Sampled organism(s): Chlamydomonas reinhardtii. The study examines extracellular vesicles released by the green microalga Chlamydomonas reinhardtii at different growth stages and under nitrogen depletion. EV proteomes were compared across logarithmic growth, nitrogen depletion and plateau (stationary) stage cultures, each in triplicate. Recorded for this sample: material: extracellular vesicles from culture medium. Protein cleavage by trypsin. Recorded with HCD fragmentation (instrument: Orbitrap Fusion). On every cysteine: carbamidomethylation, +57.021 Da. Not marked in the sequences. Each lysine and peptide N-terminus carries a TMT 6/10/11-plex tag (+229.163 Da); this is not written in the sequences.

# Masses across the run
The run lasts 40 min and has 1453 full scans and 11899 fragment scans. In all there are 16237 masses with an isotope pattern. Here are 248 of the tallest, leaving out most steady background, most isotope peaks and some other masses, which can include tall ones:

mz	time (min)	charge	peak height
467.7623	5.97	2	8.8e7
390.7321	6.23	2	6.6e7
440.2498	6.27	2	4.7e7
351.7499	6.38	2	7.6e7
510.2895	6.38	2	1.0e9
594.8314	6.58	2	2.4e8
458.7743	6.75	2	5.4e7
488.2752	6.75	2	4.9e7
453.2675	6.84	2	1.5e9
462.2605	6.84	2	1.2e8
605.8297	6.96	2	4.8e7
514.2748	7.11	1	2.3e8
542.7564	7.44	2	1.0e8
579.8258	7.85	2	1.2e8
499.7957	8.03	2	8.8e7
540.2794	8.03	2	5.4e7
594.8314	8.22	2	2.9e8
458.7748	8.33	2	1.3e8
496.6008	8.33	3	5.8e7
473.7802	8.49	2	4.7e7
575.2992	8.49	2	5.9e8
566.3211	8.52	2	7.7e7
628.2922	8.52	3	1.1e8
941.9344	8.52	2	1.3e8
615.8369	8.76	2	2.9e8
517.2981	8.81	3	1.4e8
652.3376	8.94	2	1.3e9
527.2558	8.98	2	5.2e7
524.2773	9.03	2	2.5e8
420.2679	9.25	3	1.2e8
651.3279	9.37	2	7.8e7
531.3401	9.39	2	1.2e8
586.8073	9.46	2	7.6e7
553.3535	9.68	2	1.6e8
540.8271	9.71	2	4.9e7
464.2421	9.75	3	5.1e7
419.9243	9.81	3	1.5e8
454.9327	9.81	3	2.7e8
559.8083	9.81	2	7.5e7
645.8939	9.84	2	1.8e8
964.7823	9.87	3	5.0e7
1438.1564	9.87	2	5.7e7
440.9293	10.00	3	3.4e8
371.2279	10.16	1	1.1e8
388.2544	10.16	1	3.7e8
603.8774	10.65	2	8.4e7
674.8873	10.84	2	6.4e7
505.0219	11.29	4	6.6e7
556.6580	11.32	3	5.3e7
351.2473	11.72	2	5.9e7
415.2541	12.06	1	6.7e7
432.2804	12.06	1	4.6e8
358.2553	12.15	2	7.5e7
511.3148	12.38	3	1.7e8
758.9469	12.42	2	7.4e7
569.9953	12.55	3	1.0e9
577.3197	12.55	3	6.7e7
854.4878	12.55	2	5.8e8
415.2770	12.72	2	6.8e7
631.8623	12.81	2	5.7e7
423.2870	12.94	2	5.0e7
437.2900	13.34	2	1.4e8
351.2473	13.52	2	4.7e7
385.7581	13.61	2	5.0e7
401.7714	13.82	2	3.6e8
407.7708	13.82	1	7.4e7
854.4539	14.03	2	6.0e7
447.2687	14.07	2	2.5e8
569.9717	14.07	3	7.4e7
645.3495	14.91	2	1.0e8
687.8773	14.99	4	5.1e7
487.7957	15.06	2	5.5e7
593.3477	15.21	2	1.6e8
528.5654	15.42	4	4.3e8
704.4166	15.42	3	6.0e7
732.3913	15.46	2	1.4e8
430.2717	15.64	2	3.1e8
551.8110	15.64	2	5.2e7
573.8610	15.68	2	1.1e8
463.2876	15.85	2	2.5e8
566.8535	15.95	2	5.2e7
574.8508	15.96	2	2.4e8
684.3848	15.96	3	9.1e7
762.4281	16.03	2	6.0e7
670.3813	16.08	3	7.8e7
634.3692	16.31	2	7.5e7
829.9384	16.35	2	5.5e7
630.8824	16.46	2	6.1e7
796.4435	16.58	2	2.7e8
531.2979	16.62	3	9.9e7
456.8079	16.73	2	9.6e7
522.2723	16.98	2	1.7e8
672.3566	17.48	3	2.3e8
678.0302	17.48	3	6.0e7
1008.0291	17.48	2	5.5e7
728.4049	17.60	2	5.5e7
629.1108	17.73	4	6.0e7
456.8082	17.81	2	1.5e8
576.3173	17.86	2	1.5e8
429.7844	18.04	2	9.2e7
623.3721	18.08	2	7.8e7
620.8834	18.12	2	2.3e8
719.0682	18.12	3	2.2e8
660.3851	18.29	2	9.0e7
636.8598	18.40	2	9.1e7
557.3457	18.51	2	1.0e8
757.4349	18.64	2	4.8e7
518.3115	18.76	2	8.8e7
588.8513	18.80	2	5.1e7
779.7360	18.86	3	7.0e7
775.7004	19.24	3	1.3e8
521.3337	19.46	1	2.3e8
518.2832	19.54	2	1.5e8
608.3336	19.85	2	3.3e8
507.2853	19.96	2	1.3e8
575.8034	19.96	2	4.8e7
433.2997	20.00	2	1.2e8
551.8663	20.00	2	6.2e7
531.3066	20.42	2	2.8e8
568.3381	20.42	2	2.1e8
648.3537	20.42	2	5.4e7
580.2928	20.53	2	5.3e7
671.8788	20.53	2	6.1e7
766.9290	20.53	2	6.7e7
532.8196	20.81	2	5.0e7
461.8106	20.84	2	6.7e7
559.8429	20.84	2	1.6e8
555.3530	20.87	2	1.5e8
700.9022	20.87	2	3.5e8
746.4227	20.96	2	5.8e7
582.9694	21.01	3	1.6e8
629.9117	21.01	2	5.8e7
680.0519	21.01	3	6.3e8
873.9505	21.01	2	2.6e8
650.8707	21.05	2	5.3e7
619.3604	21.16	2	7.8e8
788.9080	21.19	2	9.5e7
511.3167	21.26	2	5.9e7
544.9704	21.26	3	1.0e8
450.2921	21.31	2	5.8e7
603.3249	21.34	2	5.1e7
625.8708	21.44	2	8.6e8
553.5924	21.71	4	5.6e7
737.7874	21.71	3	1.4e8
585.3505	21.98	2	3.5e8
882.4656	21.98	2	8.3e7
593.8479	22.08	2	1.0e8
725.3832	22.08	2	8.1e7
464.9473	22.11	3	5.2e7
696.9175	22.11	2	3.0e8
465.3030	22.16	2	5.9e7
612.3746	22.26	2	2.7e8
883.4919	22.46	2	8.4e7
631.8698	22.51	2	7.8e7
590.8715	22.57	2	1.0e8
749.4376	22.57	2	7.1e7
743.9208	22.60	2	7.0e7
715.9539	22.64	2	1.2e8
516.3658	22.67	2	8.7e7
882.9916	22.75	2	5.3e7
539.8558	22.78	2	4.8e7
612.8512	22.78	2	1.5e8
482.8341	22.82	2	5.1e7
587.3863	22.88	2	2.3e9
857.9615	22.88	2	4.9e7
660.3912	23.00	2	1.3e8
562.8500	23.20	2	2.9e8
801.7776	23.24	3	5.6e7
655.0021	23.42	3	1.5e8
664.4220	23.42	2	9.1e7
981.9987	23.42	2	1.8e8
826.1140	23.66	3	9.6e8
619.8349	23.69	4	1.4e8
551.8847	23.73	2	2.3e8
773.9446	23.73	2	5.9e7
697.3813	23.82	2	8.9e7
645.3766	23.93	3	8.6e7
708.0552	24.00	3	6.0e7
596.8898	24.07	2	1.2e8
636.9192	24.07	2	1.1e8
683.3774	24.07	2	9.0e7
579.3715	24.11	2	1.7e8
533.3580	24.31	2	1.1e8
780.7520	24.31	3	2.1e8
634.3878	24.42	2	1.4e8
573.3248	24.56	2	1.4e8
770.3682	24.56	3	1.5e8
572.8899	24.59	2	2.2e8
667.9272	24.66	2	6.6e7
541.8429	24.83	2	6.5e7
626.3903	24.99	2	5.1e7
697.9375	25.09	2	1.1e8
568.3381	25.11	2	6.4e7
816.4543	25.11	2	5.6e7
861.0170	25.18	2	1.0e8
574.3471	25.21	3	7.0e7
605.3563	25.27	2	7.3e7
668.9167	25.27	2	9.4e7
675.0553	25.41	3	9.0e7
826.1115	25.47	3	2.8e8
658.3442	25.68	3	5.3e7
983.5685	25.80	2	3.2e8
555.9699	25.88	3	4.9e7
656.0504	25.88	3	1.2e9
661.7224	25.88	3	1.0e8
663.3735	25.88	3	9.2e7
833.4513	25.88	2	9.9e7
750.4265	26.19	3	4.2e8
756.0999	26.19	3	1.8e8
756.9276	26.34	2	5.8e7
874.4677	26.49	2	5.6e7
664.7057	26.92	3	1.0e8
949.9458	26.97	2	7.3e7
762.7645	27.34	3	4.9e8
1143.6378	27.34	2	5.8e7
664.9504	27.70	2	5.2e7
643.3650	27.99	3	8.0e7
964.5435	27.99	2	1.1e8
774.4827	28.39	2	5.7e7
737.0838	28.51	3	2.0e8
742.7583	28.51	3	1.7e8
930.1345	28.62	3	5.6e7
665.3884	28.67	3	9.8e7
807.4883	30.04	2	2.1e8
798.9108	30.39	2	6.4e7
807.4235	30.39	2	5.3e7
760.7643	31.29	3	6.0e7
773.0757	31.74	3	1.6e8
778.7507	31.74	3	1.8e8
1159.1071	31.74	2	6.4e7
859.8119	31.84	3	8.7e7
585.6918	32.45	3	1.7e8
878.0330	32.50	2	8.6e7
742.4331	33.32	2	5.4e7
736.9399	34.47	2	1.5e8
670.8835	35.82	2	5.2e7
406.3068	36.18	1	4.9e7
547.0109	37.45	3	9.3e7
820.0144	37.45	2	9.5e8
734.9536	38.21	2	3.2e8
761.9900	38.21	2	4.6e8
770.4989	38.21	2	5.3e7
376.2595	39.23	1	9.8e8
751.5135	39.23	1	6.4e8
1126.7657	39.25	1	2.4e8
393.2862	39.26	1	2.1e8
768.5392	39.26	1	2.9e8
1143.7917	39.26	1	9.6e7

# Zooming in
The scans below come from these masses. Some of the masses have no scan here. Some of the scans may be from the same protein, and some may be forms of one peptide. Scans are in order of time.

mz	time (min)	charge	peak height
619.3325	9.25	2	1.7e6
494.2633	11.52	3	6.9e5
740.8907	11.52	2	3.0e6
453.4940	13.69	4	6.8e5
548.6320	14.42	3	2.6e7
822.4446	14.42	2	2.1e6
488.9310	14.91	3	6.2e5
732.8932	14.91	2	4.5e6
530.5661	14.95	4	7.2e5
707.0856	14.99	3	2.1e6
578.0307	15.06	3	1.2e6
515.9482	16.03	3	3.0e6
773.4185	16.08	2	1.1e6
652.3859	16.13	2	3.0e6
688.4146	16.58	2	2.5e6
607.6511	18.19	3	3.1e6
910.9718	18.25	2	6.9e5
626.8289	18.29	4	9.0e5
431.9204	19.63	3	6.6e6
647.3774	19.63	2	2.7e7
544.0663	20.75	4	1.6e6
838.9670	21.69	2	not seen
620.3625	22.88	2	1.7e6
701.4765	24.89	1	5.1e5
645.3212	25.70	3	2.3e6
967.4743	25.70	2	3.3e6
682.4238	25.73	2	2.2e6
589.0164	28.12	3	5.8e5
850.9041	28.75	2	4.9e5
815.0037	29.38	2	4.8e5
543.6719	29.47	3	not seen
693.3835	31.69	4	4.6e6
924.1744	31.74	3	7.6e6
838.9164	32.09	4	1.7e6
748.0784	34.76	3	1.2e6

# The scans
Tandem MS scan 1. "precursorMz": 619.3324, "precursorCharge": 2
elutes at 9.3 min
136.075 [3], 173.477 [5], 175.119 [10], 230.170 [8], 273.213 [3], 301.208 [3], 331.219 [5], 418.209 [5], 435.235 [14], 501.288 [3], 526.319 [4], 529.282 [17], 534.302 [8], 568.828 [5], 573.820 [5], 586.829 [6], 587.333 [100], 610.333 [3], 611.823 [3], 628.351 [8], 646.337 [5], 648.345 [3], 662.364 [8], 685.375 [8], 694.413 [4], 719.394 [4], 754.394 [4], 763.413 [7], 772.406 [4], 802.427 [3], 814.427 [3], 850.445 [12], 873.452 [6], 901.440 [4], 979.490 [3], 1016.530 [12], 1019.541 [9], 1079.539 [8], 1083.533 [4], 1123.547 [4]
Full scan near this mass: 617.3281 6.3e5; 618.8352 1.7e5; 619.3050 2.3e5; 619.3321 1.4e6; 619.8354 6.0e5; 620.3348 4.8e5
Ions assigned: 587.333 (prec-CH4SO²⁺), 175.119 (y1), 230.170 (whole tag), 873.452 (y9-CH4SO), 694.413 (b6-CH4SO), 719.394 (y7), 526.319 (b4-CH4SO), 136.075 (imm Y), 610.333 (prec-H2O²⁺), 301.208 (b1), 273.213 (a1), 648.345 (y6)
Best match: AAM[Oxidation]APAYAAR, probability 90%

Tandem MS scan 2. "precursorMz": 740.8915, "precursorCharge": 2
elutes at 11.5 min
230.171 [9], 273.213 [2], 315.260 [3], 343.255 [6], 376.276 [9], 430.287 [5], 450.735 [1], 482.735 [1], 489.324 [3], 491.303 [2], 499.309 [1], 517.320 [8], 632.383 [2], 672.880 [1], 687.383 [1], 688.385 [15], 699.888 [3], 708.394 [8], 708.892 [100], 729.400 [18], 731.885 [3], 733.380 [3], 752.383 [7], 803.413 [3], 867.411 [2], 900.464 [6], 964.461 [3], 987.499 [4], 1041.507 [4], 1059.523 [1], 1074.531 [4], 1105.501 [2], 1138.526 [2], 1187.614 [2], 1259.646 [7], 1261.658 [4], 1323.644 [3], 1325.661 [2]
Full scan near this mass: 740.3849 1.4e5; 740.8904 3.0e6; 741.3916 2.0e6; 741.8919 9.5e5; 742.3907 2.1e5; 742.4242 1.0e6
Ions assigned: 708.892 (prec-CH4SO²⁺), 729.400 (b5), 688.385 (y5-CH4SO), 376.276 (y1), 230.171 (whole tag), 517.320 (b3), 752.383 (y5), 900.464 (y7-CH4SO), 343.255 (b1), 430.287 (b2), 1074.531 (y9-CH4SO), 987.499 (y8-CH4SO), 1041.507 (b9-CH4SO), 964.461 (y7), 315.260 (a1), 731.885 (prec-H2O²⁺), 803.413 (y6-CH4SO), 489.324 (a3), 1138.526 (y9), 1105.501 (b9), 867.411 (y6), 491.303 (y2), 499.309 (b3-H2O), 482.735 (y7²⁺), 450.735 (y7-CH4SO²⁺)
Best match: LSSPN[Deamidated]GGM[Oxidation]DK, probability 99%

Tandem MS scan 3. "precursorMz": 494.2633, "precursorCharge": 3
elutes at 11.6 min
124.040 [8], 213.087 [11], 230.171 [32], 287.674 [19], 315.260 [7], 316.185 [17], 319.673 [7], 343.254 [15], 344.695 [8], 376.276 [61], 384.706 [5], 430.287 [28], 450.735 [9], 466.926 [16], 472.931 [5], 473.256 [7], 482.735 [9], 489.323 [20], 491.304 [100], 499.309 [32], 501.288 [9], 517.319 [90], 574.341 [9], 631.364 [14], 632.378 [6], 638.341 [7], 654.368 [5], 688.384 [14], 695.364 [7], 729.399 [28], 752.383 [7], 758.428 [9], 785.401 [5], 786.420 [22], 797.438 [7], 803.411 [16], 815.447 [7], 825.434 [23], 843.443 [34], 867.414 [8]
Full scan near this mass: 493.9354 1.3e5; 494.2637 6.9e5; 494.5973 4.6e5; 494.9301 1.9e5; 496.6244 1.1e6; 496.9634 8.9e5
The same neutral mass as scan 2, at another charge and at about the same time. Recurring here: scan 2's b2, b3, b5, y1, y2, y5, y6 and y7²⁺.
Ions assigned: 491.304 (y2), 517.319 (b3), 376.276 (y1), 843.443 (b7), 499.309 (b3-H2O), 230.171 (whole tag), 430.287 (b2), 729.399 (b5), 825.434 (b7-H2O), 786.420 (b6), 489.323 (a3), 287.674 (y3-CH4SO²⁺), 803.411 (y6-CH4SO), 343.254 (b1), 631.364 (y4-CH4SO), 688.384 (y5-CH4SO), 213.087 (internal PN[Deamidated]), 758.428 (a6), 450.735 (y7-CH4SO²⁺), 574.341 (y3-CH4SO), 482.735 (y7²⁺), 867.414 (y6), 752.383 (y5), 638.341 (y3), 319.673 (y3²⁺), 815.447 (a7), 315.260 (a1), 695.364 (y4), 472.931 (prec-CH4SO³⁺)
Best match: LSSPN[Deamidated]GGM[Oxidation]DK, probability 98%

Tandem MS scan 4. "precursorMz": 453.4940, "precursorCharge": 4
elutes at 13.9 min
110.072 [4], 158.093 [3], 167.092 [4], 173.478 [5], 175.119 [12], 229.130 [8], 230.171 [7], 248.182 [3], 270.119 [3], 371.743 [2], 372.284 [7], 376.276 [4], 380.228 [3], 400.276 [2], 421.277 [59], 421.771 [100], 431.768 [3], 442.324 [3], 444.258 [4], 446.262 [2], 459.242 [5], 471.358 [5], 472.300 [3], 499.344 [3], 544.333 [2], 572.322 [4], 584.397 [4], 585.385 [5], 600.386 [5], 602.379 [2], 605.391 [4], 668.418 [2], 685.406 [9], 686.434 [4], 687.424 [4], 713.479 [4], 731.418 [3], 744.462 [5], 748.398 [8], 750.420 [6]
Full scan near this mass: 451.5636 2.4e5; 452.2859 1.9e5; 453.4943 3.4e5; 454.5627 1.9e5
Ions assigned: 685.406 (b5), 230.171 (whole tag), 459.242 (b3), 376.276 (y1), 572.322 (b4), 110.072 (imm H), 544.333 (a4)
Best match: DGGLLDVHHDM[Oxidation]K, probability 90%

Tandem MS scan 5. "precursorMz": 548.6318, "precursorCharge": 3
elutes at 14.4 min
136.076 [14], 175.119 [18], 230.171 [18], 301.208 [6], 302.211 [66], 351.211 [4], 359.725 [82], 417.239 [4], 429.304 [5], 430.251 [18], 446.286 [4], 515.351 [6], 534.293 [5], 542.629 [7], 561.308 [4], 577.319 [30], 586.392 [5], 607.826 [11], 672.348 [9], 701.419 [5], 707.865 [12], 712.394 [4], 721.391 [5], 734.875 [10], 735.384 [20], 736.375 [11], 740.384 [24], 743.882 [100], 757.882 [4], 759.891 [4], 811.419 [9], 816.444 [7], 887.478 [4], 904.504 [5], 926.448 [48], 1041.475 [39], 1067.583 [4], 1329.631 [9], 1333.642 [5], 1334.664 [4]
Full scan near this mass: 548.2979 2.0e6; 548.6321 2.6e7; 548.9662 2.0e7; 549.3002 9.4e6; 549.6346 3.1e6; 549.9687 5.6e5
Ions assigned: 359.725 (y4²⁺), 302.211 (y3²⁺), 926.448 (b6), 1041.475 (b7), 577.319 (b3), 740.384 (b4), 735.384 (b9²⁺), 175.119 (y1), 230.171 (whole tag), 430.251 (b2), 136.076 (imm Y), 607.826 (y8²⁺), 811.419 (b5), 672.348 (y9²⁺), 542.629 (prec-H2O³⁺), 816.444 (y5-NH3), 515.351 (y2-NH3), 301.208 (b1), 904.504 (y6), 586.392 (y3-NH3), 701.419 (y4-NH3), 534.293 (y7²⁺), 429.304 (internal AK), 417.239 (y5²⁺), 351.211 (y4-NH3²⁺), 887.478 (y6-NH3)
Best match: AEFYADDAKR, probability 99%

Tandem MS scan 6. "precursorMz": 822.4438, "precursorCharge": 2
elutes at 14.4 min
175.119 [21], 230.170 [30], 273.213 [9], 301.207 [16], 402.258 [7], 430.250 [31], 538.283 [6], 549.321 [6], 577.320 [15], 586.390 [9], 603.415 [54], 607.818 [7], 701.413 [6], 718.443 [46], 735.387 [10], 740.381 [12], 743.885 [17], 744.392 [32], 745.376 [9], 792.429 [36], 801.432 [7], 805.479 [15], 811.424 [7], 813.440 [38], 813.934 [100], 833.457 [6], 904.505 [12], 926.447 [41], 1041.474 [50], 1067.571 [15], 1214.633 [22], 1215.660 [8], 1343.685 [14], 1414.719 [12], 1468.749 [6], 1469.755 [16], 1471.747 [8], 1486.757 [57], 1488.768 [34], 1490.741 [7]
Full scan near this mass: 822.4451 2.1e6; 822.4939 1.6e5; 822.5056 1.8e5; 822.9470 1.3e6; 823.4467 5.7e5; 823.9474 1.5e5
The same neutral mass as scan 5, at another charge and at about the same time. Recurring here: scan 5's b4, b5, b6, b7, b9²⁺, y1, y6 and y8²⁺.
Ions assigned: 813.934 (prec-NH3²⁺), 603.415 (y3), 1041.474 (b7), 718.443 (y4), 926.447 (b6), 813.440 (prec-H2O²⁺), 430.250 (b2), 230.170 (whole tag), 1214.633 (y8), 175.119 (y1), 1469.755 (b9), 301.207 (b1), 577.320 (b3), 1067.571 (y7), 1343.685 (y9), 740.381 (b4), 904.505 (y6), 735.387 (b9²⁺), 273.213 (a1), 586.390 (y3-NH3), 607.818 (y8²⁺), 811.424 (b5), 402.258 (a2), 549.321 (a3), 701.413 (y4-NH3)
Best match: AEFYADDAKR, probability 99%

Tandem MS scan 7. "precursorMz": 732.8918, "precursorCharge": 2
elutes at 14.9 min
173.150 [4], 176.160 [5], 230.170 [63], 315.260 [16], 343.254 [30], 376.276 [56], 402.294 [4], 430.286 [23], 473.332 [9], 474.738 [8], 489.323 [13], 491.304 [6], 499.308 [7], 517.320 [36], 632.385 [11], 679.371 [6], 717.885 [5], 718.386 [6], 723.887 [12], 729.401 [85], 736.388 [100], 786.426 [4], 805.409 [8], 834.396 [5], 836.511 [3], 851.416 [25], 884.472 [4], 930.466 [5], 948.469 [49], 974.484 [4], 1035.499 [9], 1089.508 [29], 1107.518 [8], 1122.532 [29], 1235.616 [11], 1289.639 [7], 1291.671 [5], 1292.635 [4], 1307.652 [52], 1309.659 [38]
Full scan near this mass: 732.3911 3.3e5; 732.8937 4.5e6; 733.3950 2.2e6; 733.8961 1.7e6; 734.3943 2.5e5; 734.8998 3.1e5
Against scan 3, this peptide measures about 16.00 Da lighter. Shared peaks include scan 3's b1, b2, b3, b5, b6, y1 and y2. Shifted by that mass, divided by the ion's charge: that scan's y4 to 679.371, y5 to 736.388, y6 to 851.416, y7²⁺ to 474.738.
Ions assigned: 736.388 (y5), 729.401 (b5), 230.170 (whole tag), 376.276 (y1), 948.469 (y7), 517.320 (b3), 343.254 (b1), 1089.508 (b9), 1122.532 (y9), 851.416 (y6), 430.286 (b2), 315.260 (a1), 489.323 (a3), 723.887 (prec-H2O²⁺), 1035.499 (y8), 474.738 (y7²⁺), 499.308 (b3-H2O), 679.371 (y4), 491.304 (y2), 834.396 (y6-NH3), 930.466 (y7-H2O), 786.426 (b6), 402.294 (a2), 974.484 (b8)
Best match: LSSPN[Deamidated]GGMDK, probability 99%

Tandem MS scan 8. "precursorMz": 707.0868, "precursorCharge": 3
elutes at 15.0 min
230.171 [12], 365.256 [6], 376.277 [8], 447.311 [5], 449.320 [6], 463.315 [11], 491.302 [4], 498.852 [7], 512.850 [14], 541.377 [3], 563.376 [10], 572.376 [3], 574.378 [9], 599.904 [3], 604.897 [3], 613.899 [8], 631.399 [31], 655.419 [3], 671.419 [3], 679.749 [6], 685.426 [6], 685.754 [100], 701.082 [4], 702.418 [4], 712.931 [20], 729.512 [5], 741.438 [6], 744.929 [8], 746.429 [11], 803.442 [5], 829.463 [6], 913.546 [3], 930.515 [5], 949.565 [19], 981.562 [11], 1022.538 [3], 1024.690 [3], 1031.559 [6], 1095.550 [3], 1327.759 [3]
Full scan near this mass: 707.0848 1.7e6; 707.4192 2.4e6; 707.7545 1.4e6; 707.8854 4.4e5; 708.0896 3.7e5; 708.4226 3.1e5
Ions assigned: 685.754 (prec-CH4SO³⁺), 631.399 (y4), 512.850 (b6²⁺), 230.171 (whole tag), 463.315 (b5²⁺), 746.429 (y5), 563.376 (b7²⁺), 574.378 (y3), 376.277 (y1), 744.929 (b10²⁺), 613.899 (b8²⁺), 365.256 (b3²⁺), 829.463 (y6-CH4SO), 1031.559 (y8-CH4SO), 729.512 (b3), 930.515 (y7-CH4SO), 701.082 (prec-H2O³⁺), 1095.550 (y8), 604.897 (b8-H2O²⁺), 1024.690 (b6)
Best match: AAKPVVTTM[Oxidation]DGPTK, probability 99%

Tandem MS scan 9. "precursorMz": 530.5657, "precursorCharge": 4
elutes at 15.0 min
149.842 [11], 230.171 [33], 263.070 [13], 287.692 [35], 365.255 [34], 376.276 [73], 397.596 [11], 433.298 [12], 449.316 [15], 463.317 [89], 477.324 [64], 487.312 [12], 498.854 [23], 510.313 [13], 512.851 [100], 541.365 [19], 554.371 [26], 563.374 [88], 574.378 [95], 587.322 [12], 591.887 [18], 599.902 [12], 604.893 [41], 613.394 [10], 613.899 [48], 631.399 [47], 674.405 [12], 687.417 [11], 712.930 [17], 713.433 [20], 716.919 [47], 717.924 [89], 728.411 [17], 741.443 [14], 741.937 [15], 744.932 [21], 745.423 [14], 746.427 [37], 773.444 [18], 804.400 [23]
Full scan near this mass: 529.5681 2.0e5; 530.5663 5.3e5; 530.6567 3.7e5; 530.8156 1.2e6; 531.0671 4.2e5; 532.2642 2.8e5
Same neutral mass as scan 8, in a different charge state and at about the same time. Recurring here: scan 8's b6²⁺, b7²⁺, b8²⁺, b10²⁺, y1, y3, y4 and y5.
Ions assigned: 512.851 (b6²⁺), 574.378 (y3), 463.317 (b5²⁺), 563.374 (b7²⁺), 376.276 (y1), 477.324 (y2), 613.899 (b8²⁺), 631.399 (y4), 604.893 (b8-H2O²⁺), 746.427 (y5), 287.692 (y3²⁺), 365.255 (b3²⁺), 230.171 (whole tag), 554.371 (b7-H2O²⁺), 744.932 (b10²⁺), 773.444 (b11²⁺), 728.411 (y5-H2O), 263.070 (internal M[Oxidation]D), 687.417 (b9²⁺), 613.394 (y4-H2O)
Best match: AAKPVVTTM[Oxidation]DGPTK, probability 99%

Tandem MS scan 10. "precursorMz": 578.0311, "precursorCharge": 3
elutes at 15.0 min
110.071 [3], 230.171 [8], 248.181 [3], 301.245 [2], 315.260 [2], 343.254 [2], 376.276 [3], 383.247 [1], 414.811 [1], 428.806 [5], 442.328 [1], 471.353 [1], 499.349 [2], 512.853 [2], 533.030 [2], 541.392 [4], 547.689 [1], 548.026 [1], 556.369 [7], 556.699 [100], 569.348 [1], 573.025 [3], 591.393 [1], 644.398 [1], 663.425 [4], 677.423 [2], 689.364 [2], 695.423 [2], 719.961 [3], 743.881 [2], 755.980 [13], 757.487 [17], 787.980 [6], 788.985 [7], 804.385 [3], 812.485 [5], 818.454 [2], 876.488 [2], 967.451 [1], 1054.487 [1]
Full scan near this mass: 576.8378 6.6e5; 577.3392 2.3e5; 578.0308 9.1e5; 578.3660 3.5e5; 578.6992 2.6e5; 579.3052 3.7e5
Ions assigned: 556.699 (prec-CH4SO³⁺), 230.171 (whole tag), 812.485 (y7-CH4SO), 428.806 (b4²⁺), 663.425 (y10-CH4SO²⁺), 376.276 (y1), 876.488 (y7), 343.254 (b1), 315.260 (a1), 695.423 (y10²⁺), 499.349 (b3), 512.853 (b6²⁺), 644.398 (y5-CH4SO), 471.353 (a3)
Best match: IGVKPAGGAM[Oxidation]K, probability 60% / none of these, probability 40%

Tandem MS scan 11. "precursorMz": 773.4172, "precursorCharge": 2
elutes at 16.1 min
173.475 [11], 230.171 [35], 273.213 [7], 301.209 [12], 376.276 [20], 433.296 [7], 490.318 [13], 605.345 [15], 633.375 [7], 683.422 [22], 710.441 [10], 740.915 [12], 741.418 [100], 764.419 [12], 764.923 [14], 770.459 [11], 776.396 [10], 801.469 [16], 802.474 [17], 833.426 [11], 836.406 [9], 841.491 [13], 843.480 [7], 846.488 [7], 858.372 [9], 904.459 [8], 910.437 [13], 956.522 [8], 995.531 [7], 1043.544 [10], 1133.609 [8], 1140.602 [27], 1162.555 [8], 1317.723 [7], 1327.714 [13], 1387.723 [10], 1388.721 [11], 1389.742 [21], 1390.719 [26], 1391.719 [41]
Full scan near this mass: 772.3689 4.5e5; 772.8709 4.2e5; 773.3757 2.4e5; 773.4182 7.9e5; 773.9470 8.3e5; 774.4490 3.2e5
Ions assigned: 741.418 (prec-CH4SO²⁺), 230.171 (whole tag), 376.276 (y1), 764.923 (prec-H2O²⁺ isotope), 910.437 (b6), 301.209 (b1), 764.419 (prec-H2O²⁺), 1043.544 (y6), 273.213 (a1)
Best match: ATTYEDIM[Oxidation]K, probability 90%

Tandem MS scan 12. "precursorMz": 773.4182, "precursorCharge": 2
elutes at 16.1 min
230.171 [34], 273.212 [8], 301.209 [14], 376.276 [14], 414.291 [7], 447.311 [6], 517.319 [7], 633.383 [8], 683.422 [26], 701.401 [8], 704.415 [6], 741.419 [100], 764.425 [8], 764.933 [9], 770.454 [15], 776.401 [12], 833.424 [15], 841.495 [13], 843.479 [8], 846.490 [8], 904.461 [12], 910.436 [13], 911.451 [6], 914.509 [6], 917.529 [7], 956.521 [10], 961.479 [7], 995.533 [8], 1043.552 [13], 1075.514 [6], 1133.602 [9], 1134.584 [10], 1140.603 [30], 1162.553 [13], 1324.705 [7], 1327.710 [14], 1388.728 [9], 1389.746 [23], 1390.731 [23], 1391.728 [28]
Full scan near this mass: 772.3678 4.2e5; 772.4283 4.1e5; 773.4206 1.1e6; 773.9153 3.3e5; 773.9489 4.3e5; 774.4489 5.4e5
The same precursor as scan 11 and at about the same time. Shared peaks include that scan's b1, b6 and y1.
Ions assigned: 741.419 (prec-CH4SO²⁺), 230.171 (whole tag), 376.276 (y1), 301.209 (b1), 910.436 (b6), 764.933 (prec-H2O²⁺ isotope), 273.212 (a1), 764.425 (prec-H2O²⁺)
Best match: ATTYEDIM[Oxidation]K, probability 90%

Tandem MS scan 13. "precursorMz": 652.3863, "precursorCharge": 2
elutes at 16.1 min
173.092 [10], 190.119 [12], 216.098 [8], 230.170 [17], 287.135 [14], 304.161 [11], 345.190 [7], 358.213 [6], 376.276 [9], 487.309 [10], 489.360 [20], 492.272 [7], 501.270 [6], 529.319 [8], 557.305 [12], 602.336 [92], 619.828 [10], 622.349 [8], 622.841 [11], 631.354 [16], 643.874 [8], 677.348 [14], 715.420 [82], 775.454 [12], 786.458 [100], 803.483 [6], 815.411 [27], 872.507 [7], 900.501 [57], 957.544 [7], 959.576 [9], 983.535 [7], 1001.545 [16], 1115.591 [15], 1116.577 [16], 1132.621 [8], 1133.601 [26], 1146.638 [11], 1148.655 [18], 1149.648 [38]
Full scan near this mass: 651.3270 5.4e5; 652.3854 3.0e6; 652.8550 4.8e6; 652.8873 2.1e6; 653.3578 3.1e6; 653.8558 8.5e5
Ions assigned: 815.411 (b6), 489.360 (y2), 230.170 (whole tag), 775.454 (y5), 959.576 (y7), 376.276 (y1), 529.319 (b3), 643.874 (prec-NH3²⁺)
Best match: DALGNDIK, probability 90%

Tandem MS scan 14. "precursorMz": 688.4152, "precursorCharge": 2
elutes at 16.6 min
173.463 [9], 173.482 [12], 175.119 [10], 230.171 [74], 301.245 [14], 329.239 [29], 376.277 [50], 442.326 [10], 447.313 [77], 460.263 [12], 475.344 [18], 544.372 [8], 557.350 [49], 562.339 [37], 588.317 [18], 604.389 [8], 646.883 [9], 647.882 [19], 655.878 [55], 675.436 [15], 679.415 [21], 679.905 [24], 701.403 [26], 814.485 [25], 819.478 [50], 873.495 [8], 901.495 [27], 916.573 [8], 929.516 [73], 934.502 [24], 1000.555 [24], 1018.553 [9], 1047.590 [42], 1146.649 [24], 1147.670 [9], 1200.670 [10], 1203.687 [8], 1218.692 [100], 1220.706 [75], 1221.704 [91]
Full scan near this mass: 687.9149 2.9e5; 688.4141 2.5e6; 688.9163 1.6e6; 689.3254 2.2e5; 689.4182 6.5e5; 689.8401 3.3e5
Ions assigned: 230.171 (whole tag), 376.277 (y1), 819.478 (y5), 557.350 (b3), 1047.590 (y7), 329.239 (b1), 1000.555 (b7), 679.905 (prec-NH3²⁺), 934.502 (y6), 679.415 (prec-H2O²⁺), 475.344 (y2), 301.245 (a1), 442.326 (b2), 604.389 (y3)
Best match: VLDSQEVK, probability 99%

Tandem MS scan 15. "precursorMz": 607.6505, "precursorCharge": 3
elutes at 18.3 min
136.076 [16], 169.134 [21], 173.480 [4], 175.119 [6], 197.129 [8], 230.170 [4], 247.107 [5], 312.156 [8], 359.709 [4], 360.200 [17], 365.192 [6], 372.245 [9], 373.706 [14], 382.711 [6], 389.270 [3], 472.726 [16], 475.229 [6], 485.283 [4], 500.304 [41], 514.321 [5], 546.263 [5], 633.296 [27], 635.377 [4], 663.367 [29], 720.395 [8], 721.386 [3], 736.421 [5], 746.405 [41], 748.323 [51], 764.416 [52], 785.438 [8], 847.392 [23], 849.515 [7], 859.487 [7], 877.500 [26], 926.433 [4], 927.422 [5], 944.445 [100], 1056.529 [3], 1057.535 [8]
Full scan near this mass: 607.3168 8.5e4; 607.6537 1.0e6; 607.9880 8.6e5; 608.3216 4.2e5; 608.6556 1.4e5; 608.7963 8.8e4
Ions assigned: 944.445 (y9), 764.416 (b5), 748.323 (y7), 746.405 (b5-H2O), 500.304 (b3), 663.367 (b4), 633.296 (y6), 877.500 (b6), 847.392 (y8), 169.134 (internal PV-CO), 360.200 (y3), 472.726 (y9²⁺), 136.076 (imm Y), 372.245 (b2), 1057.535 (y10), 312.156 (internal PVD), 197.129 (internal PV), 859.487 (b6-H2O), 175.119 (y1), 475.229 (y4), 546.263 (y5), 736.421 (a5), 927.422 (y9-NH3), 635.377 (a4), 230.170 (whole tag), 926.433 (y9-H2O)
Best match: AAQYTLPVDSADANR, probability 99%

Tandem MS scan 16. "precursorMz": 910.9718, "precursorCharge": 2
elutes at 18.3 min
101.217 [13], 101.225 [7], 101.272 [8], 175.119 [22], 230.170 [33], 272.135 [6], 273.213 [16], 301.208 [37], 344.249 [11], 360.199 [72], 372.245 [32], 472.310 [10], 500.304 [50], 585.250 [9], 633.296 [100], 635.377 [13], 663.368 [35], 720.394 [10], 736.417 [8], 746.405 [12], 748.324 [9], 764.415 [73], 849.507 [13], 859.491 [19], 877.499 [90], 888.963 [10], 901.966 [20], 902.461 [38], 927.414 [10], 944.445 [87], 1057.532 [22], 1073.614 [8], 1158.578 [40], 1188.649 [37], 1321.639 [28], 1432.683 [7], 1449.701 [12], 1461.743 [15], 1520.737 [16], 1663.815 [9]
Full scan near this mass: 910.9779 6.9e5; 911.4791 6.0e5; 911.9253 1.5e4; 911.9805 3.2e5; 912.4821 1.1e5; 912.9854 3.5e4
Same neutral mass as scan 15, in a different charge state and at about the same time. Recurring here: that scan's b5, b6, y1, y3, y6, y7, y9 and y10.
Ions assigned: 633.296 (y6), 877.499 (b6), 944.445 (y9), 764.415 (b5), 360.199 (y3), 500.304 (b3), 1158.578 (y11), 902.461 (prec-NH3²⁺), 301.208 (b1), 1188.649 (b9), 663.368 (b4), 230.170 (whole tag), 372.245 (b2), 1321.639 (y12), 175.119 (y1), 1057.532 (y10), 901.966 (prec-H2O²⁺), 859.491 (b6-H2O), 273.213 (a1), 1520.737 (y14), 1461.743 (b12), 635.377 (a4), 849.507 (a6), 746.405 (b5-H2O), 1449.701 (y13), 344.249 (a2), 927.414 (y9-NH3), 472.310 (a3), 585.250 (internal PVDSAD), 748.324 (y7), 1073.614 (b8), 736.417 (a5), 1432.683 (y13-NH3), 272.135 (y2-NH3)
Best match: AAQYTLPVDSADANR, probability 99%

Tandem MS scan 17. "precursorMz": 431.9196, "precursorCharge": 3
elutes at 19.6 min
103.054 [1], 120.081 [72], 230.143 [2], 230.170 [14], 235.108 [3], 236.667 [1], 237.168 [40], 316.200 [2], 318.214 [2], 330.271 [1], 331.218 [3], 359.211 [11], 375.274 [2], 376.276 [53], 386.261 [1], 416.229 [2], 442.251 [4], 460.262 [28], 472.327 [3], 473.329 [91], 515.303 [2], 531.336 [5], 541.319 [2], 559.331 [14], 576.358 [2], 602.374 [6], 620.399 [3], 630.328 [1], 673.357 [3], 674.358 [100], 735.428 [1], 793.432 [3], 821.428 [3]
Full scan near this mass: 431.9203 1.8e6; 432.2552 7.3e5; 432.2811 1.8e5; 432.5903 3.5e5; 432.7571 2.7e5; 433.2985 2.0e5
Ions assigned: 674.358 (b4), 473.329 (y2), 120.081 (imm F), 376.276 (y1), 237.168 (y2²⁺), 460.262 (b2), 230.170 (whole tag), 559.331 (b3), 359.211 (b1), 531.336 (a3), 442.251 (b2-H2O), 821.428 (b5), 793.432 (a5), 331.218 (a1), 620.399 (y3), 541.319 (b3-H2O), 735.428 (y4)
Best match: ETVDFPK, probability 99%

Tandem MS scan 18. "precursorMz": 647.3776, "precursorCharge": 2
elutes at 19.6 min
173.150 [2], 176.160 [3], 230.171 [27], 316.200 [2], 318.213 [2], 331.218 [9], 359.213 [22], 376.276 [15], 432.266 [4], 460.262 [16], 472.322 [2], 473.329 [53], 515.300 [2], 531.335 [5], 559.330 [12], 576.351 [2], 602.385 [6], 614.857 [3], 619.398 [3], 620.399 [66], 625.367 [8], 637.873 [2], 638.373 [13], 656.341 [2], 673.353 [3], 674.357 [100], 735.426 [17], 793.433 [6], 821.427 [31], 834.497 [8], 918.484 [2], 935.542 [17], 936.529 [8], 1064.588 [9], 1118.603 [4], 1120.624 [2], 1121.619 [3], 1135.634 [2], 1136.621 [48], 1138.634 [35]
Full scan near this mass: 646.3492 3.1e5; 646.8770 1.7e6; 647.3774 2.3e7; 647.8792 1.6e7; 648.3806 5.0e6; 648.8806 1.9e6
Same neutral mass as scan 17, at another charge and at about the same time. The peaks in common include that scan's b2, b3, b4, b5, y1, y2, y3 and y4.
Ions assigned: 674.357 (b4), 620.399 (y3), 473.329 (y2), 821.427 (b5), 230.171 (whole tag), 359.213 (b1), 935.542 (y6), 735.426 (y4), 460.262 (b2), 376.276 (y1), 638.373 (prec-H2O²⁺), 559.330 (b3), 331.218 (a1), 834.497 (y5), 602.385 (y3-H2O), 793.433 (a5), 531.335 (a3), 432.266 (a2), 918.484 (b6), 656.341 (b4-H2O)
Best match: ETVDFPK, probability 99%

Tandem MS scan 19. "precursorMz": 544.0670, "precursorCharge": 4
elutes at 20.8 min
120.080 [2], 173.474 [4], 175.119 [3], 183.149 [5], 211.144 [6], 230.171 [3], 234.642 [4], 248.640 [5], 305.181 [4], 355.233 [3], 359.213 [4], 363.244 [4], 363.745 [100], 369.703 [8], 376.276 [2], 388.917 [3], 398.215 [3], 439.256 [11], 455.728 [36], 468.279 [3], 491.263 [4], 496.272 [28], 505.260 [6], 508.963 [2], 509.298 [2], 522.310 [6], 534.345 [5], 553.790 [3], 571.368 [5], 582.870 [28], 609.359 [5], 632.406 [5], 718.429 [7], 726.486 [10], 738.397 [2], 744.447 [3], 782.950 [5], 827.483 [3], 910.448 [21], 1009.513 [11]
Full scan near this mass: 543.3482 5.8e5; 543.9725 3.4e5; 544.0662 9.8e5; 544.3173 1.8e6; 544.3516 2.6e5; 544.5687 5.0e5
Ions assigned: 363.745 (y4²⁺), 455.728 (b6²⁺), 582.870 (y8²⁺), 496.272 (b2), 910.448 (b6), 439.256 (internal PLID), 1009.513 (b7), 726.486 (y4), 369.703 (b4²⁺), 718.429 (y11²⁺), 505.260 (b7²⁺), 211.144 (internal PL), 632.406 (y9²⁺), 248.640 (b2²⁺), 183.149 (internal PL-CO), 534.345 (y7²⁺), 609.359 (b3), 782.950 (y12²⁺), 305.181 (b3²⁺), 359.213 (b1), 553.790 (b8²⁺), 175.119 (y1), 230.171 (whole tag), 388.917 (y8³⁺), 468.279 (a2), 398.215 (b5²⁺), 355.233 (y4-NH3²⁺), 738.397 (b4)
Best match: EHLEGDVPLIDPPKR, probability 99%

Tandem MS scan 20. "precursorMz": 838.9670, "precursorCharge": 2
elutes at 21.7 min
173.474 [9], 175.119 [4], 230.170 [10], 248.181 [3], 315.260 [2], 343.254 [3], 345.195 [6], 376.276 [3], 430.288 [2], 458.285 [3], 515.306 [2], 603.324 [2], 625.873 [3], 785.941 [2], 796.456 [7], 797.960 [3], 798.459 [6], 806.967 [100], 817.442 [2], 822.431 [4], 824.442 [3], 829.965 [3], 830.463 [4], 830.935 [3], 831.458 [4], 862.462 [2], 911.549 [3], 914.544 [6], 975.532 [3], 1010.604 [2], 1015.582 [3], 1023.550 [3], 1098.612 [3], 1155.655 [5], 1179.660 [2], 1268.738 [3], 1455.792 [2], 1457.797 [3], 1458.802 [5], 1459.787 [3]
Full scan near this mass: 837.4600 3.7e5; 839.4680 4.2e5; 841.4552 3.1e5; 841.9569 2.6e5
Ions assigned: 806.967 (prec-CH4SO²⁺), 230.170 (whole tag), 345.195 (b1), 798.459 (y7-NH3), 914.544 (y8), 1155.655 (y11-CH4SO), 175.119 (y1), 830.463 (prec-NH3²⁺), 1268.738 (y12-CH4SO), 1015.582 (y9), 829.965 (prec-H2O²⁺), 975.532 (b7), 458.285 (b2), 603.324 (y5), 430.288 (a2), 862.462 (b6), 1010.604 (b8-CH4SO), 515.306 (b3)
Best match: DLGM[Oxidation]TVLVSQVNR, probability 99%

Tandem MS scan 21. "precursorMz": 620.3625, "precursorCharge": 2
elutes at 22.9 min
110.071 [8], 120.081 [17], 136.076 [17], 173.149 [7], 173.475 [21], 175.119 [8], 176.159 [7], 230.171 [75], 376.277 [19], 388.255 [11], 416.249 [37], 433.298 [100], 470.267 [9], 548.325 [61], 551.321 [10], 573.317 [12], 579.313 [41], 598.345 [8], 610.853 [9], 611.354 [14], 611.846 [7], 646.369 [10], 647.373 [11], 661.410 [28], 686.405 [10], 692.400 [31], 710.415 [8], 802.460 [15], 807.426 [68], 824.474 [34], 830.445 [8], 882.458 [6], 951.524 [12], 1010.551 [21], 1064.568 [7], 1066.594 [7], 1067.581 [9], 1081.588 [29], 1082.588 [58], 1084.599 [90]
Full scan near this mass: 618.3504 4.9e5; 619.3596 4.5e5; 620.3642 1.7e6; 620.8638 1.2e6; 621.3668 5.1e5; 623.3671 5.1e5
Ions assigned: nothing assigned
Best match: no reliable match

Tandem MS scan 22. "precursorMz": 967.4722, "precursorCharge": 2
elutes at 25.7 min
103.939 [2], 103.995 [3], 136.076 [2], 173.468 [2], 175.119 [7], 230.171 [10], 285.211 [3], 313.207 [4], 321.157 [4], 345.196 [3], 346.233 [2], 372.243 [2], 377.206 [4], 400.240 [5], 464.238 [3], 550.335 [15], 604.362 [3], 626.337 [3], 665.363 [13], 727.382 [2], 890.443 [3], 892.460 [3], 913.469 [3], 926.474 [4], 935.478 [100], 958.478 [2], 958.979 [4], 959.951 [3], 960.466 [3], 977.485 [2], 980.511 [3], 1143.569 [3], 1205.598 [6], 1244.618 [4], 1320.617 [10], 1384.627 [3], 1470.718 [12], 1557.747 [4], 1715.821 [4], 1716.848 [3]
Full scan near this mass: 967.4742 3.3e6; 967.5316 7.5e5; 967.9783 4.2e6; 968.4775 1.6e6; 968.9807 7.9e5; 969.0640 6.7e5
Ions assigned: 935.478 (prec-CH4SO²⁺), 550.335 (y4), 665.363 (y5), 1470.718 (y12), 1320.617 (b10-CH4SO), 230.171 (whole tag), 175.119 (y1), 1205.598 (b9-CH4SO), 400.240 (b2-CH4SO), 1557.747 (y13), 1244.618 (y10), 377.206 (b1), 958.979 (prec-H2O²⁺ isotope), 321.157 (y2-NH3), 626.337 (b4-CH4SO), 890.443 (b6-CH4SO), 980.511 (y8), 1384.627 (b10), 464.238 (b2), 1143.569 (y9), 958.478 (prec-H2O²⁺), 977.485 (b7-CH4SO), 727.382 (b5-CH4SO), 136.076 (imm Y)
Best match: M[Oxidation]SPETYSLDDIVYR, probability 99%

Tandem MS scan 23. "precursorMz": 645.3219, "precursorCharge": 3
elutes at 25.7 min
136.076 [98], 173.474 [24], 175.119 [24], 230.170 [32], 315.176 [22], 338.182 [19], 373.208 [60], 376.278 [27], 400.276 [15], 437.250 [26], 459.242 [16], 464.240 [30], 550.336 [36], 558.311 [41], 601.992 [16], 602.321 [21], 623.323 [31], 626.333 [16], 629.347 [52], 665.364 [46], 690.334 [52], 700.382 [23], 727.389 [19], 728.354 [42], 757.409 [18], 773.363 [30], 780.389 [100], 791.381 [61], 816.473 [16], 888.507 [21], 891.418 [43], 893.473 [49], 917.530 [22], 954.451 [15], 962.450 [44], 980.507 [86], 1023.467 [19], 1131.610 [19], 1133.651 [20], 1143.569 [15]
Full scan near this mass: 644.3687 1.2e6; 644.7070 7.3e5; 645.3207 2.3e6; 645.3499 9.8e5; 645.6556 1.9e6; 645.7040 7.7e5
Same neutral mass as scan 22, at another charge and at about the same time. The peaks in common include that scan's b2, y1, y4, y5, y8 and y9.
Ions assigned: 780.389 (y6), 136.076 (imm Y), 980.507 (y8), 791.381 (b5), 690.334 (b4), 893.473 (y7), 665.364 (y5), 550.336 (y4), 230.170 (whole tag), 464.240 (b2), 773.363 (b5-H2O), 437.250 (y3), 175.119 (y1), 338.182 (y2), 1023.467 (b7-H2O), 626.333 (b4-CH4SO), 1143.569 (y9), 954.451 (b6)
Best match: M[Oxidation]SPETYSLDDIVYR, probability 99%

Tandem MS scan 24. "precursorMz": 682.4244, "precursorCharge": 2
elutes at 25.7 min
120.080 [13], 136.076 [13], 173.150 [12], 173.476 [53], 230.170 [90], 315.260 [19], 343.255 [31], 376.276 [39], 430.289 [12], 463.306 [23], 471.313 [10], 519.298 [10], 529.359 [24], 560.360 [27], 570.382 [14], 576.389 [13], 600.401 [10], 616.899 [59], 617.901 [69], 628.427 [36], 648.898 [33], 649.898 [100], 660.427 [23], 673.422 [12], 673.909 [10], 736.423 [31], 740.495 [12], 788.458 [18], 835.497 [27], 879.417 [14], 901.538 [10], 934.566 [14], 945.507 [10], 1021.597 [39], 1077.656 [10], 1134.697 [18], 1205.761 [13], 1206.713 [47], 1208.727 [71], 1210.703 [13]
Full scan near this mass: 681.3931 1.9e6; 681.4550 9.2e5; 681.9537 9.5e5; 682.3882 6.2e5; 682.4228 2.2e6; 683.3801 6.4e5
Ions assigned: 230.170 (whole tag), 376.276 (y1), 1021.597 (y7), 628.427 (b4), 736.423 (y4), 343.255 (b1), 835.497 (y5), 529.359 (b3), 463.306 (y2), 315.260 (a1), 788.458 (b5), 934.566 (y6), 576.389 (y3), 430.289 (b2), 673.422 (prec-H2O²⁺), 901.538 (b6), 673.909 (prec-NH3²⁺)
Best match: LSVVCLSK, probability 99%

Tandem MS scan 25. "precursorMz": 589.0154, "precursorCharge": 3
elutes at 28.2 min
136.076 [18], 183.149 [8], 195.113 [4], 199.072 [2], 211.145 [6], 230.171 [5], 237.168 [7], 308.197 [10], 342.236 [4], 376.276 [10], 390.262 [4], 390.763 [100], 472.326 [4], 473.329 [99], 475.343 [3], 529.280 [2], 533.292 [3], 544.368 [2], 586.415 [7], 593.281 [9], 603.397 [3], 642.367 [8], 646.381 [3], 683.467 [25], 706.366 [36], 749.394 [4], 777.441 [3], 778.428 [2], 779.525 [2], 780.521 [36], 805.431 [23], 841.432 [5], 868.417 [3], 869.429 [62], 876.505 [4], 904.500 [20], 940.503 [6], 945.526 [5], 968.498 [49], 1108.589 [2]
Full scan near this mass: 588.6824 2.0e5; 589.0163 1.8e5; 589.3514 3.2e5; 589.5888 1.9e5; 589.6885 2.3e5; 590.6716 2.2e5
Ions assigned: 473.329 (y2), 136.076 (imm Y), 376.276 (y1), 237.168 (y2²⁺), 945.526 (b7), 230.171 (whole tag), 544.368 (y3), 1108.589 (b8)
Best match: YGIEGPVYLAPK, probability 99%

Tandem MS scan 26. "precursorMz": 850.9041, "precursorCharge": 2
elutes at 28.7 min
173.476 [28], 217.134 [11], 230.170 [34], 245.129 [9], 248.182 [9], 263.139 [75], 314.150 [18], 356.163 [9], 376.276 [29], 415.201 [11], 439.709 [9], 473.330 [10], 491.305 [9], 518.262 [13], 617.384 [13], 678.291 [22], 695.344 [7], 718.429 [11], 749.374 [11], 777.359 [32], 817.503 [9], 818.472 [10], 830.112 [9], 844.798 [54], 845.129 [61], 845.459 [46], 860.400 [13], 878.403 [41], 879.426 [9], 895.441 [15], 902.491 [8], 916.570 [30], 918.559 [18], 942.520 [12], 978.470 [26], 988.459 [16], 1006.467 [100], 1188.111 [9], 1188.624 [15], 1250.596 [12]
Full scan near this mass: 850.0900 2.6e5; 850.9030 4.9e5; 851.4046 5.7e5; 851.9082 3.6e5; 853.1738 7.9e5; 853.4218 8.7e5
Ions assigned: 1006.467 (b6), 263.139 (y2), 878.403 (b5), 230.170 (whole tag), 777.359 (b4), 978.470 (a6), 678.291 (b3), 988.459 (b6-H2O), 860.400 (b5-H2O), 518.262 (b2), 1250.596 (b8), 245.129 (y2-H2O), 695.344 (y6)
Best match: CQCVTQPFSTPF, probability 99%

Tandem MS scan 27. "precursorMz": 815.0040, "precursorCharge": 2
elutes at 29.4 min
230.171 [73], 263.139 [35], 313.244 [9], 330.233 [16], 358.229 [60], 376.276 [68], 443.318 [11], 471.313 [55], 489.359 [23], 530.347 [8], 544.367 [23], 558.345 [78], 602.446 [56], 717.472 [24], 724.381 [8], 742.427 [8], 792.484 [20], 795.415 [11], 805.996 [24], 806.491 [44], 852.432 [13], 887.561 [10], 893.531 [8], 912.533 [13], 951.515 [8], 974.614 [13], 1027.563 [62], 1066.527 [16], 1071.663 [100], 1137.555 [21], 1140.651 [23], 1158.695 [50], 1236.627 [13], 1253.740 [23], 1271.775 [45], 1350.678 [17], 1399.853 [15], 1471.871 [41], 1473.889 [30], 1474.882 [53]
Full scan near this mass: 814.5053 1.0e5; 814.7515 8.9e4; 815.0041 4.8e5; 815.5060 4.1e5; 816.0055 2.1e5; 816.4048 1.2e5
Ions assigned: 1071.663 (y8), 558.345 (b3), 230.171 (whole tag), 376.276 (y1), 1027.563 (b8), 358.229 (b1), 602.446 (y3), 471.313 (b2), 1158.695 (y9), 1271.775 (y10), 806.491 (prec-NH3²⁺), 717.472 (y4), 805.996 (prec-H2O²⁺), 1253.740 (b10), 489.359 (y2), 1140.651 (b9), 330.233 (a1), 974.614 (y7), 912.533 (b7), 443.318 (a2), 742.427 (b5), 530.347 (a3)
Best match: QLSPSAVDLLK, probability 99%

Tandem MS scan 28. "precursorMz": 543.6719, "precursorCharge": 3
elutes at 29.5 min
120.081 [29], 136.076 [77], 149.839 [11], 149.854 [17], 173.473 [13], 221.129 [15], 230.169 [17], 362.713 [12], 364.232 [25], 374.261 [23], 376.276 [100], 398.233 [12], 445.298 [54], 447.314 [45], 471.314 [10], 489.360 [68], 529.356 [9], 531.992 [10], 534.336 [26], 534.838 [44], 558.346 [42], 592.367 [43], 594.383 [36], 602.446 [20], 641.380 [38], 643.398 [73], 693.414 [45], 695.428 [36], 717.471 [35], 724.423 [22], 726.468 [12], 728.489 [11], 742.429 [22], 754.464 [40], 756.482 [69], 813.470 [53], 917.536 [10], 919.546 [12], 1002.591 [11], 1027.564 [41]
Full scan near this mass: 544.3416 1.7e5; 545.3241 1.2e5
The same neutral mass as scan 27, at another charge and at about the same time. Shared peaks include scan 27's b2, b3, b5, b8, y1, y2, y3 and y4.
Ions assigned: 376.276 (y1), 489.360 (y2), 813.470 (b6), 558.346 (b3), 1027.564 (b8), 717.471 (y4), 724.423 (b5-H2O), 742.429 (b5), 602.446 (y3), 230.169 (whole tag), 471.314 (b2)
Best match: QLSPSAVDLLK, probability 99%

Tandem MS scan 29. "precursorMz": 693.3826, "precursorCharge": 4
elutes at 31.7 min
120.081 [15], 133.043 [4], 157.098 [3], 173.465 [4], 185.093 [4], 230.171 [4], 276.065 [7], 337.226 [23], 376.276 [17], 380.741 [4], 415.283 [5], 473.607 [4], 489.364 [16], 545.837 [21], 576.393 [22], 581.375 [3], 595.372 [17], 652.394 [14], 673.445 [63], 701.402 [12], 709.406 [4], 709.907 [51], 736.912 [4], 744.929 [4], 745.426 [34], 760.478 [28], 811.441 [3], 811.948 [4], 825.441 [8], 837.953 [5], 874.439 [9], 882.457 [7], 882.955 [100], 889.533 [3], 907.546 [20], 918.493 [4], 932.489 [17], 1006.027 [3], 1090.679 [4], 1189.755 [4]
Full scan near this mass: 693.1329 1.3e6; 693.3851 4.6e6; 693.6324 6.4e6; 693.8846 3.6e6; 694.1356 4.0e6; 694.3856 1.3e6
Ions assigned: 882.955 (b11²⁺), 673.445 (y4), 709.907 (b8²⁺), 745.426 (b9²⁺), 760.478 (y5), 337.226 (y4²⁺), 576.393 (y3), 545.837 (b5²⁺), 907.546 (y6), 932.489 (b12²⁺), 595.372 (b6²⁺), 376.276 (y1), 489.364 (y2), 120.081 (imm F), 652.394 (b7²⁺), 874.439 (b11-NH3²⁺), 825.441 (b10²⁺), 276.065 (internal CD), 415.283 (b3²⁺), 185.093 (internal SP), 133.043 (imm C(cam)), 380.741 (y5²⁺), 736.912 (b9-NH3²⁺), 230.171 (whole tag), 157.098 (internal SP-CO), 1006.027 (b13²⁺), 889.533 (y6-H2O)
Best match: KIEFNVNDACDVFSPSLK, probability 99%

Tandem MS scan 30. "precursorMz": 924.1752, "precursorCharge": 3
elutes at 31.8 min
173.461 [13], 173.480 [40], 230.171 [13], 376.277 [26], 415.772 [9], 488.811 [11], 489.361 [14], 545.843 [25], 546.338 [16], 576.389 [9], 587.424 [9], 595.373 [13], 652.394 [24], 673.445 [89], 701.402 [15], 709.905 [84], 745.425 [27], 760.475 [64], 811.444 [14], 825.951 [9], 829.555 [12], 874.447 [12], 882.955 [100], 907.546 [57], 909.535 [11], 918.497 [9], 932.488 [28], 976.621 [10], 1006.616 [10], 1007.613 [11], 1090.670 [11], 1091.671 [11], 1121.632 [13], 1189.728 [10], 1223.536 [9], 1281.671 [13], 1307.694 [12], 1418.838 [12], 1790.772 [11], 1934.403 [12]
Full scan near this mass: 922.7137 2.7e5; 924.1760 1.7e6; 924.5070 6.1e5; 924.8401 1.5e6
Same neutral mass as scan 29, at another charge and at about the same time. Shared peaks include scan 29's b11²⁺, b12²⁺, y1, y2, y3, y4, y5 and y6.
Ions assigned: 882.955 (b11²⁺), 673.445 (y4), 709.905 (b8²⁺), 760.475 (y5), 907.546 (y6), 932.488 (b12²⁺), 745.425 (b9²⁺), 376.277 (y1), 545.843 (b5²⁺), 652.394 (b7²⁺), 701.402 (b8-NH3²⁺), 489.361 (y2), 1281.671 (y9), 230.171 (whole tag), 1121.632 (y8), 595.373 (b6²⁺), 829.555 (b3), 874.447 (b11-NH3²⁺), 1091.671 (b5 isotope), 488.811 (b4²⁺), 1007.613 (y7 isotope), 1090.670 (b5), 1189.728 (b6), 1006.616 (y7), 976.621 (b4), 587.424 (b1), 576.389 (y3), 918.497 (prec-NH3³⁺)
Best match: KIEFNVNDACDVFSPSLK, probability 99%

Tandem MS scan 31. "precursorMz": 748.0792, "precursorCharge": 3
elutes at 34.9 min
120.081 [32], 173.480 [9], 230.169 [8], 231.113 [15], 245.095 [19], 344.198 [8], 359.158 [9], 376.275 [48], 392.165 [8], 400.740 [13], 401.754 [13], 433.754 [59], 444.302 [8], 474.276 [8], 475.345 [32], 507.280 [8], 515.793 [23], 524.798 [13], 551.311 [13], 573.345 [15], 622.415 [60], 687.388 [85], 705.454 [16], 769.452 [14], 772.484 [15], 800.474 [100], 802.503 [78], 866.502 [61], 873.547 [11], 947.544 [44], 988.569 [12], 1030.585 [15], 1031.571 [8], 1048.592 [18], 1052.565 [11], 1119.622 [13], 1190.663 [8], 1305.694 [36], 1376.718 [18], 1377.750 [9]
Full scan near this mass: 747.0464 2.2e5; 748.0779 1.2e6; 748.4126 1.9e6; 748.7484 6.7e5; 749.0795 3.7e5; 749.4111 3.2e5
Ions assigned: 800.474 (b5), 687.388 (b4), 802.503 (y5-CH4SO), 866.502 (y5), 622.415 (y3), 433.754 (y5²⁺), 376.275 (y1), 947.544 (b6), 1305.694 (b10), 120.081 (imm F), 475.345 (y2), 245.095 (internal PM[Oxidation]), 1376.718 (b11), 1048.592 (b7), 705.454 (y4-CH4SO), 1030.585 (b7-H2O), 573.345 (b3), 769.452 (y4), 401.754 (y5-CH4SO²⁺), 1119.622 (b8), 988.569 (y7-CH4SO), 1052.565 (y7), 359.158 (internal TAAD), 444.302 (b2), 392.165 (internal PM[Oxidation]F), 1031.571 (b7-NH3), 1190.663 (b9), 230.169 (whole tag)
Best match: TLENIFTAADAPM[Oxidation]FVK, probability 99%

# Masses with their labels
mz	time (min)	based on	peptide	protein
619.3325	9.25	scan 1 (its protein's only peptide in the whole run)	AAM[Oxidation]APAYAAR	Reticulon-like protein (A8JAH1) (rests on one peptide)
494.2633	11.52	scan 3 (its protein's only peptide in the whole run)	LSSPN[Deamidated]GGM[Oxidation]DK	60S ribosomal protein L7 (A0A2K3D598) (rests on one peptide)
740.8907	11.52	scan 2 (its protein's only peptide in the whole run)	LSSPN[Deamidated]GGM[Oxidation]DK	60S ribosomal protein L7 (A0A2K3D598) (rests on one peptide)
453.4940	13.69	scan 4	DGGLLDVHHDM[Oxidation]K	threonine synthase (A8HZZ1)
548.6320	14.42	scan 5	AEFYADDAKR	Pherophorin-C1 protein (Q3HTK6)
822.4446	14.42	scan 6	AEFYADDAKR	Pherophorin-C1 protein (Q3HTK6)
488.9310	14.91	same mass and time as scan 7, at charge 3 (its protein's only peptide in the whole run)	LSSPN[Deamidated]GGMDK	60S ribosomal protein L7 (A0A2K3D598) (rests on one peptide)
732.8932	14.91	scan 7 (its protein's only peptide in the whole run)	LSSPN[Deamidated]GGMDK	60S ribosomal protein L7 (A0A2K3D598) (rests on one peptide)
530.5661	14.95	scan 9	AAKPVVTTM[Oxidation]DGPTK	Pherophorin-C1 protein (Q3HTK6)
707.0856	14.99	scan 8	AAKPVVTTM[Oxidation]DGPTK	Pherophorin-C1 protein (Q3HTK6)
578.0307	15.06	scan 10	IGVKPAGGAM[Oxidation]K (uncertain)	Pherophorin-C1 protein (Q3HTK6), if the peptide is right
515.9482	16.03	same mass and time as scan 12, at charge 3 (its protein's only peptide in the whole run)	ATTYEDIM[Oxidation]K	GAPC (rests on one peptide)
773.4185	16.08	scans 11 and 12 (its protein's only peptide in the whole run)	ATTYEDIM[Oxidation]K	GAPC (rests on one peptide)
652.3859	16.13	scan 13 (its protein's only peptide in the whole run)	DALGNDIK	petC (rests on one peptide)
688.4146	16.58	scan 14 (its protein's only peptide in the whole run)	VLDSQEVK	Protein MAK16 homolog (A8J0V5) (rests on one peptide)
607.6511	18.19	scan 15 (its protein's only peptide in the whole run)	AAQYTLPVDSADANR	Transmembrane protein 115 (A8IRB6) (rests on one peptide)
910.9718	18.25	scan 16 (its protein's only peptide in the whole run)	AAQYTLPVDSADANR	Transmembrane protein 115 (A8IRB6) (rests on one peptide)
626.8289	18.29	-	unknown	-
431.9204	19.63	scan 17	ETVDFPK	Pherophorin-C1 protein (Q3HTK6)
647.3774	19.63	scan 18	ETVDFPK	Pherophorin-C1 protein (Q3HTK6)
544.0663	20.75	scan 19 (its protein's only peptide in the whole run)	EHLEGDVPLIDPPKR	Carboxypeptidase (A8J1Y2) (rests on one peptide)
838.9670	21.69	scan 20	DLGM[Oxidation]TVLVSQVNR	threonine synthase (A8HZZ1)
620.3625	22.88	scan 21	unknown	-
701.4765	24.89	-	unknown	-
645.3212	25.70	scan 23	M[Oxidation]SPETYSLDDIVYR	threonine synthase (A8HZZ1)
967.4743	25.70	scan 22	M[Oxidation]SPETYSLDDIVYR	threonine synthase (A8HZZ1)
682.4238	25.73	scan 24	LSVVCLSK	Uncharacterized protein (A0A2K3CTU9)
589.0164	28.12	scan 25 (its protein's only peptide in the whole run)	YGIEGPVYLAPK	Uncharacterized protein (A0A2K3CXH7) (rests on one peptide)
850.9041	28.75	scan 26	CQCVTQPFSTPF	Pherophorin-C1 protein (Q3HTK6)
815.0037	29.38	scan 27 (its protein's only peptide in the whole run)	QLSPSAVDLLK	Uncharacterized protein (A0A2K3DI58) (rests on one peptide)
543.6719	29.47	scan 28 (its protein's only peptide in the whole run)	QLSPSAVDLLK	Uncharacterized protein (A0A2K3DI58) (rests on one peptide)
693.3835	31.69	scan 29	KIEFNVNDACDVFSPSLK	Pherophorin-C1 protein (Q3HTK6)
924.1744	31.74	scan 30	KIEFNVNDACDVFSPSLK	Pherophorin-C1 protein (Q3HTK6)
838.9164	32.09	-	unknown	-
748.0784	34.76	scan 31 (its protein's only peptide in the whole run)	TLENIFTAADAPM[Oxidation]FVK	TmcB/TmcC TPR repeats domain-containing protein (A0A2K3E4W9) (rests on one peptide)

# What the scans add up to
- Scans 4, 20, 22 and 23: 3 peptides of threonine synthase (CHLRE_10g451900v5, A8HZZ1). These scans cover residues 60-73, 76-87 and 173-185 of its 498 residues.
- Scans 5, 6, 8, 9, 17, 18, 26, 29 and 30: 5 peptides of Pherophorin-C1 protein (Q3HTK6). These scans cover residues 77-94, 579-611 and 641-650 of its 738 residues. Scan 10 may belong here too.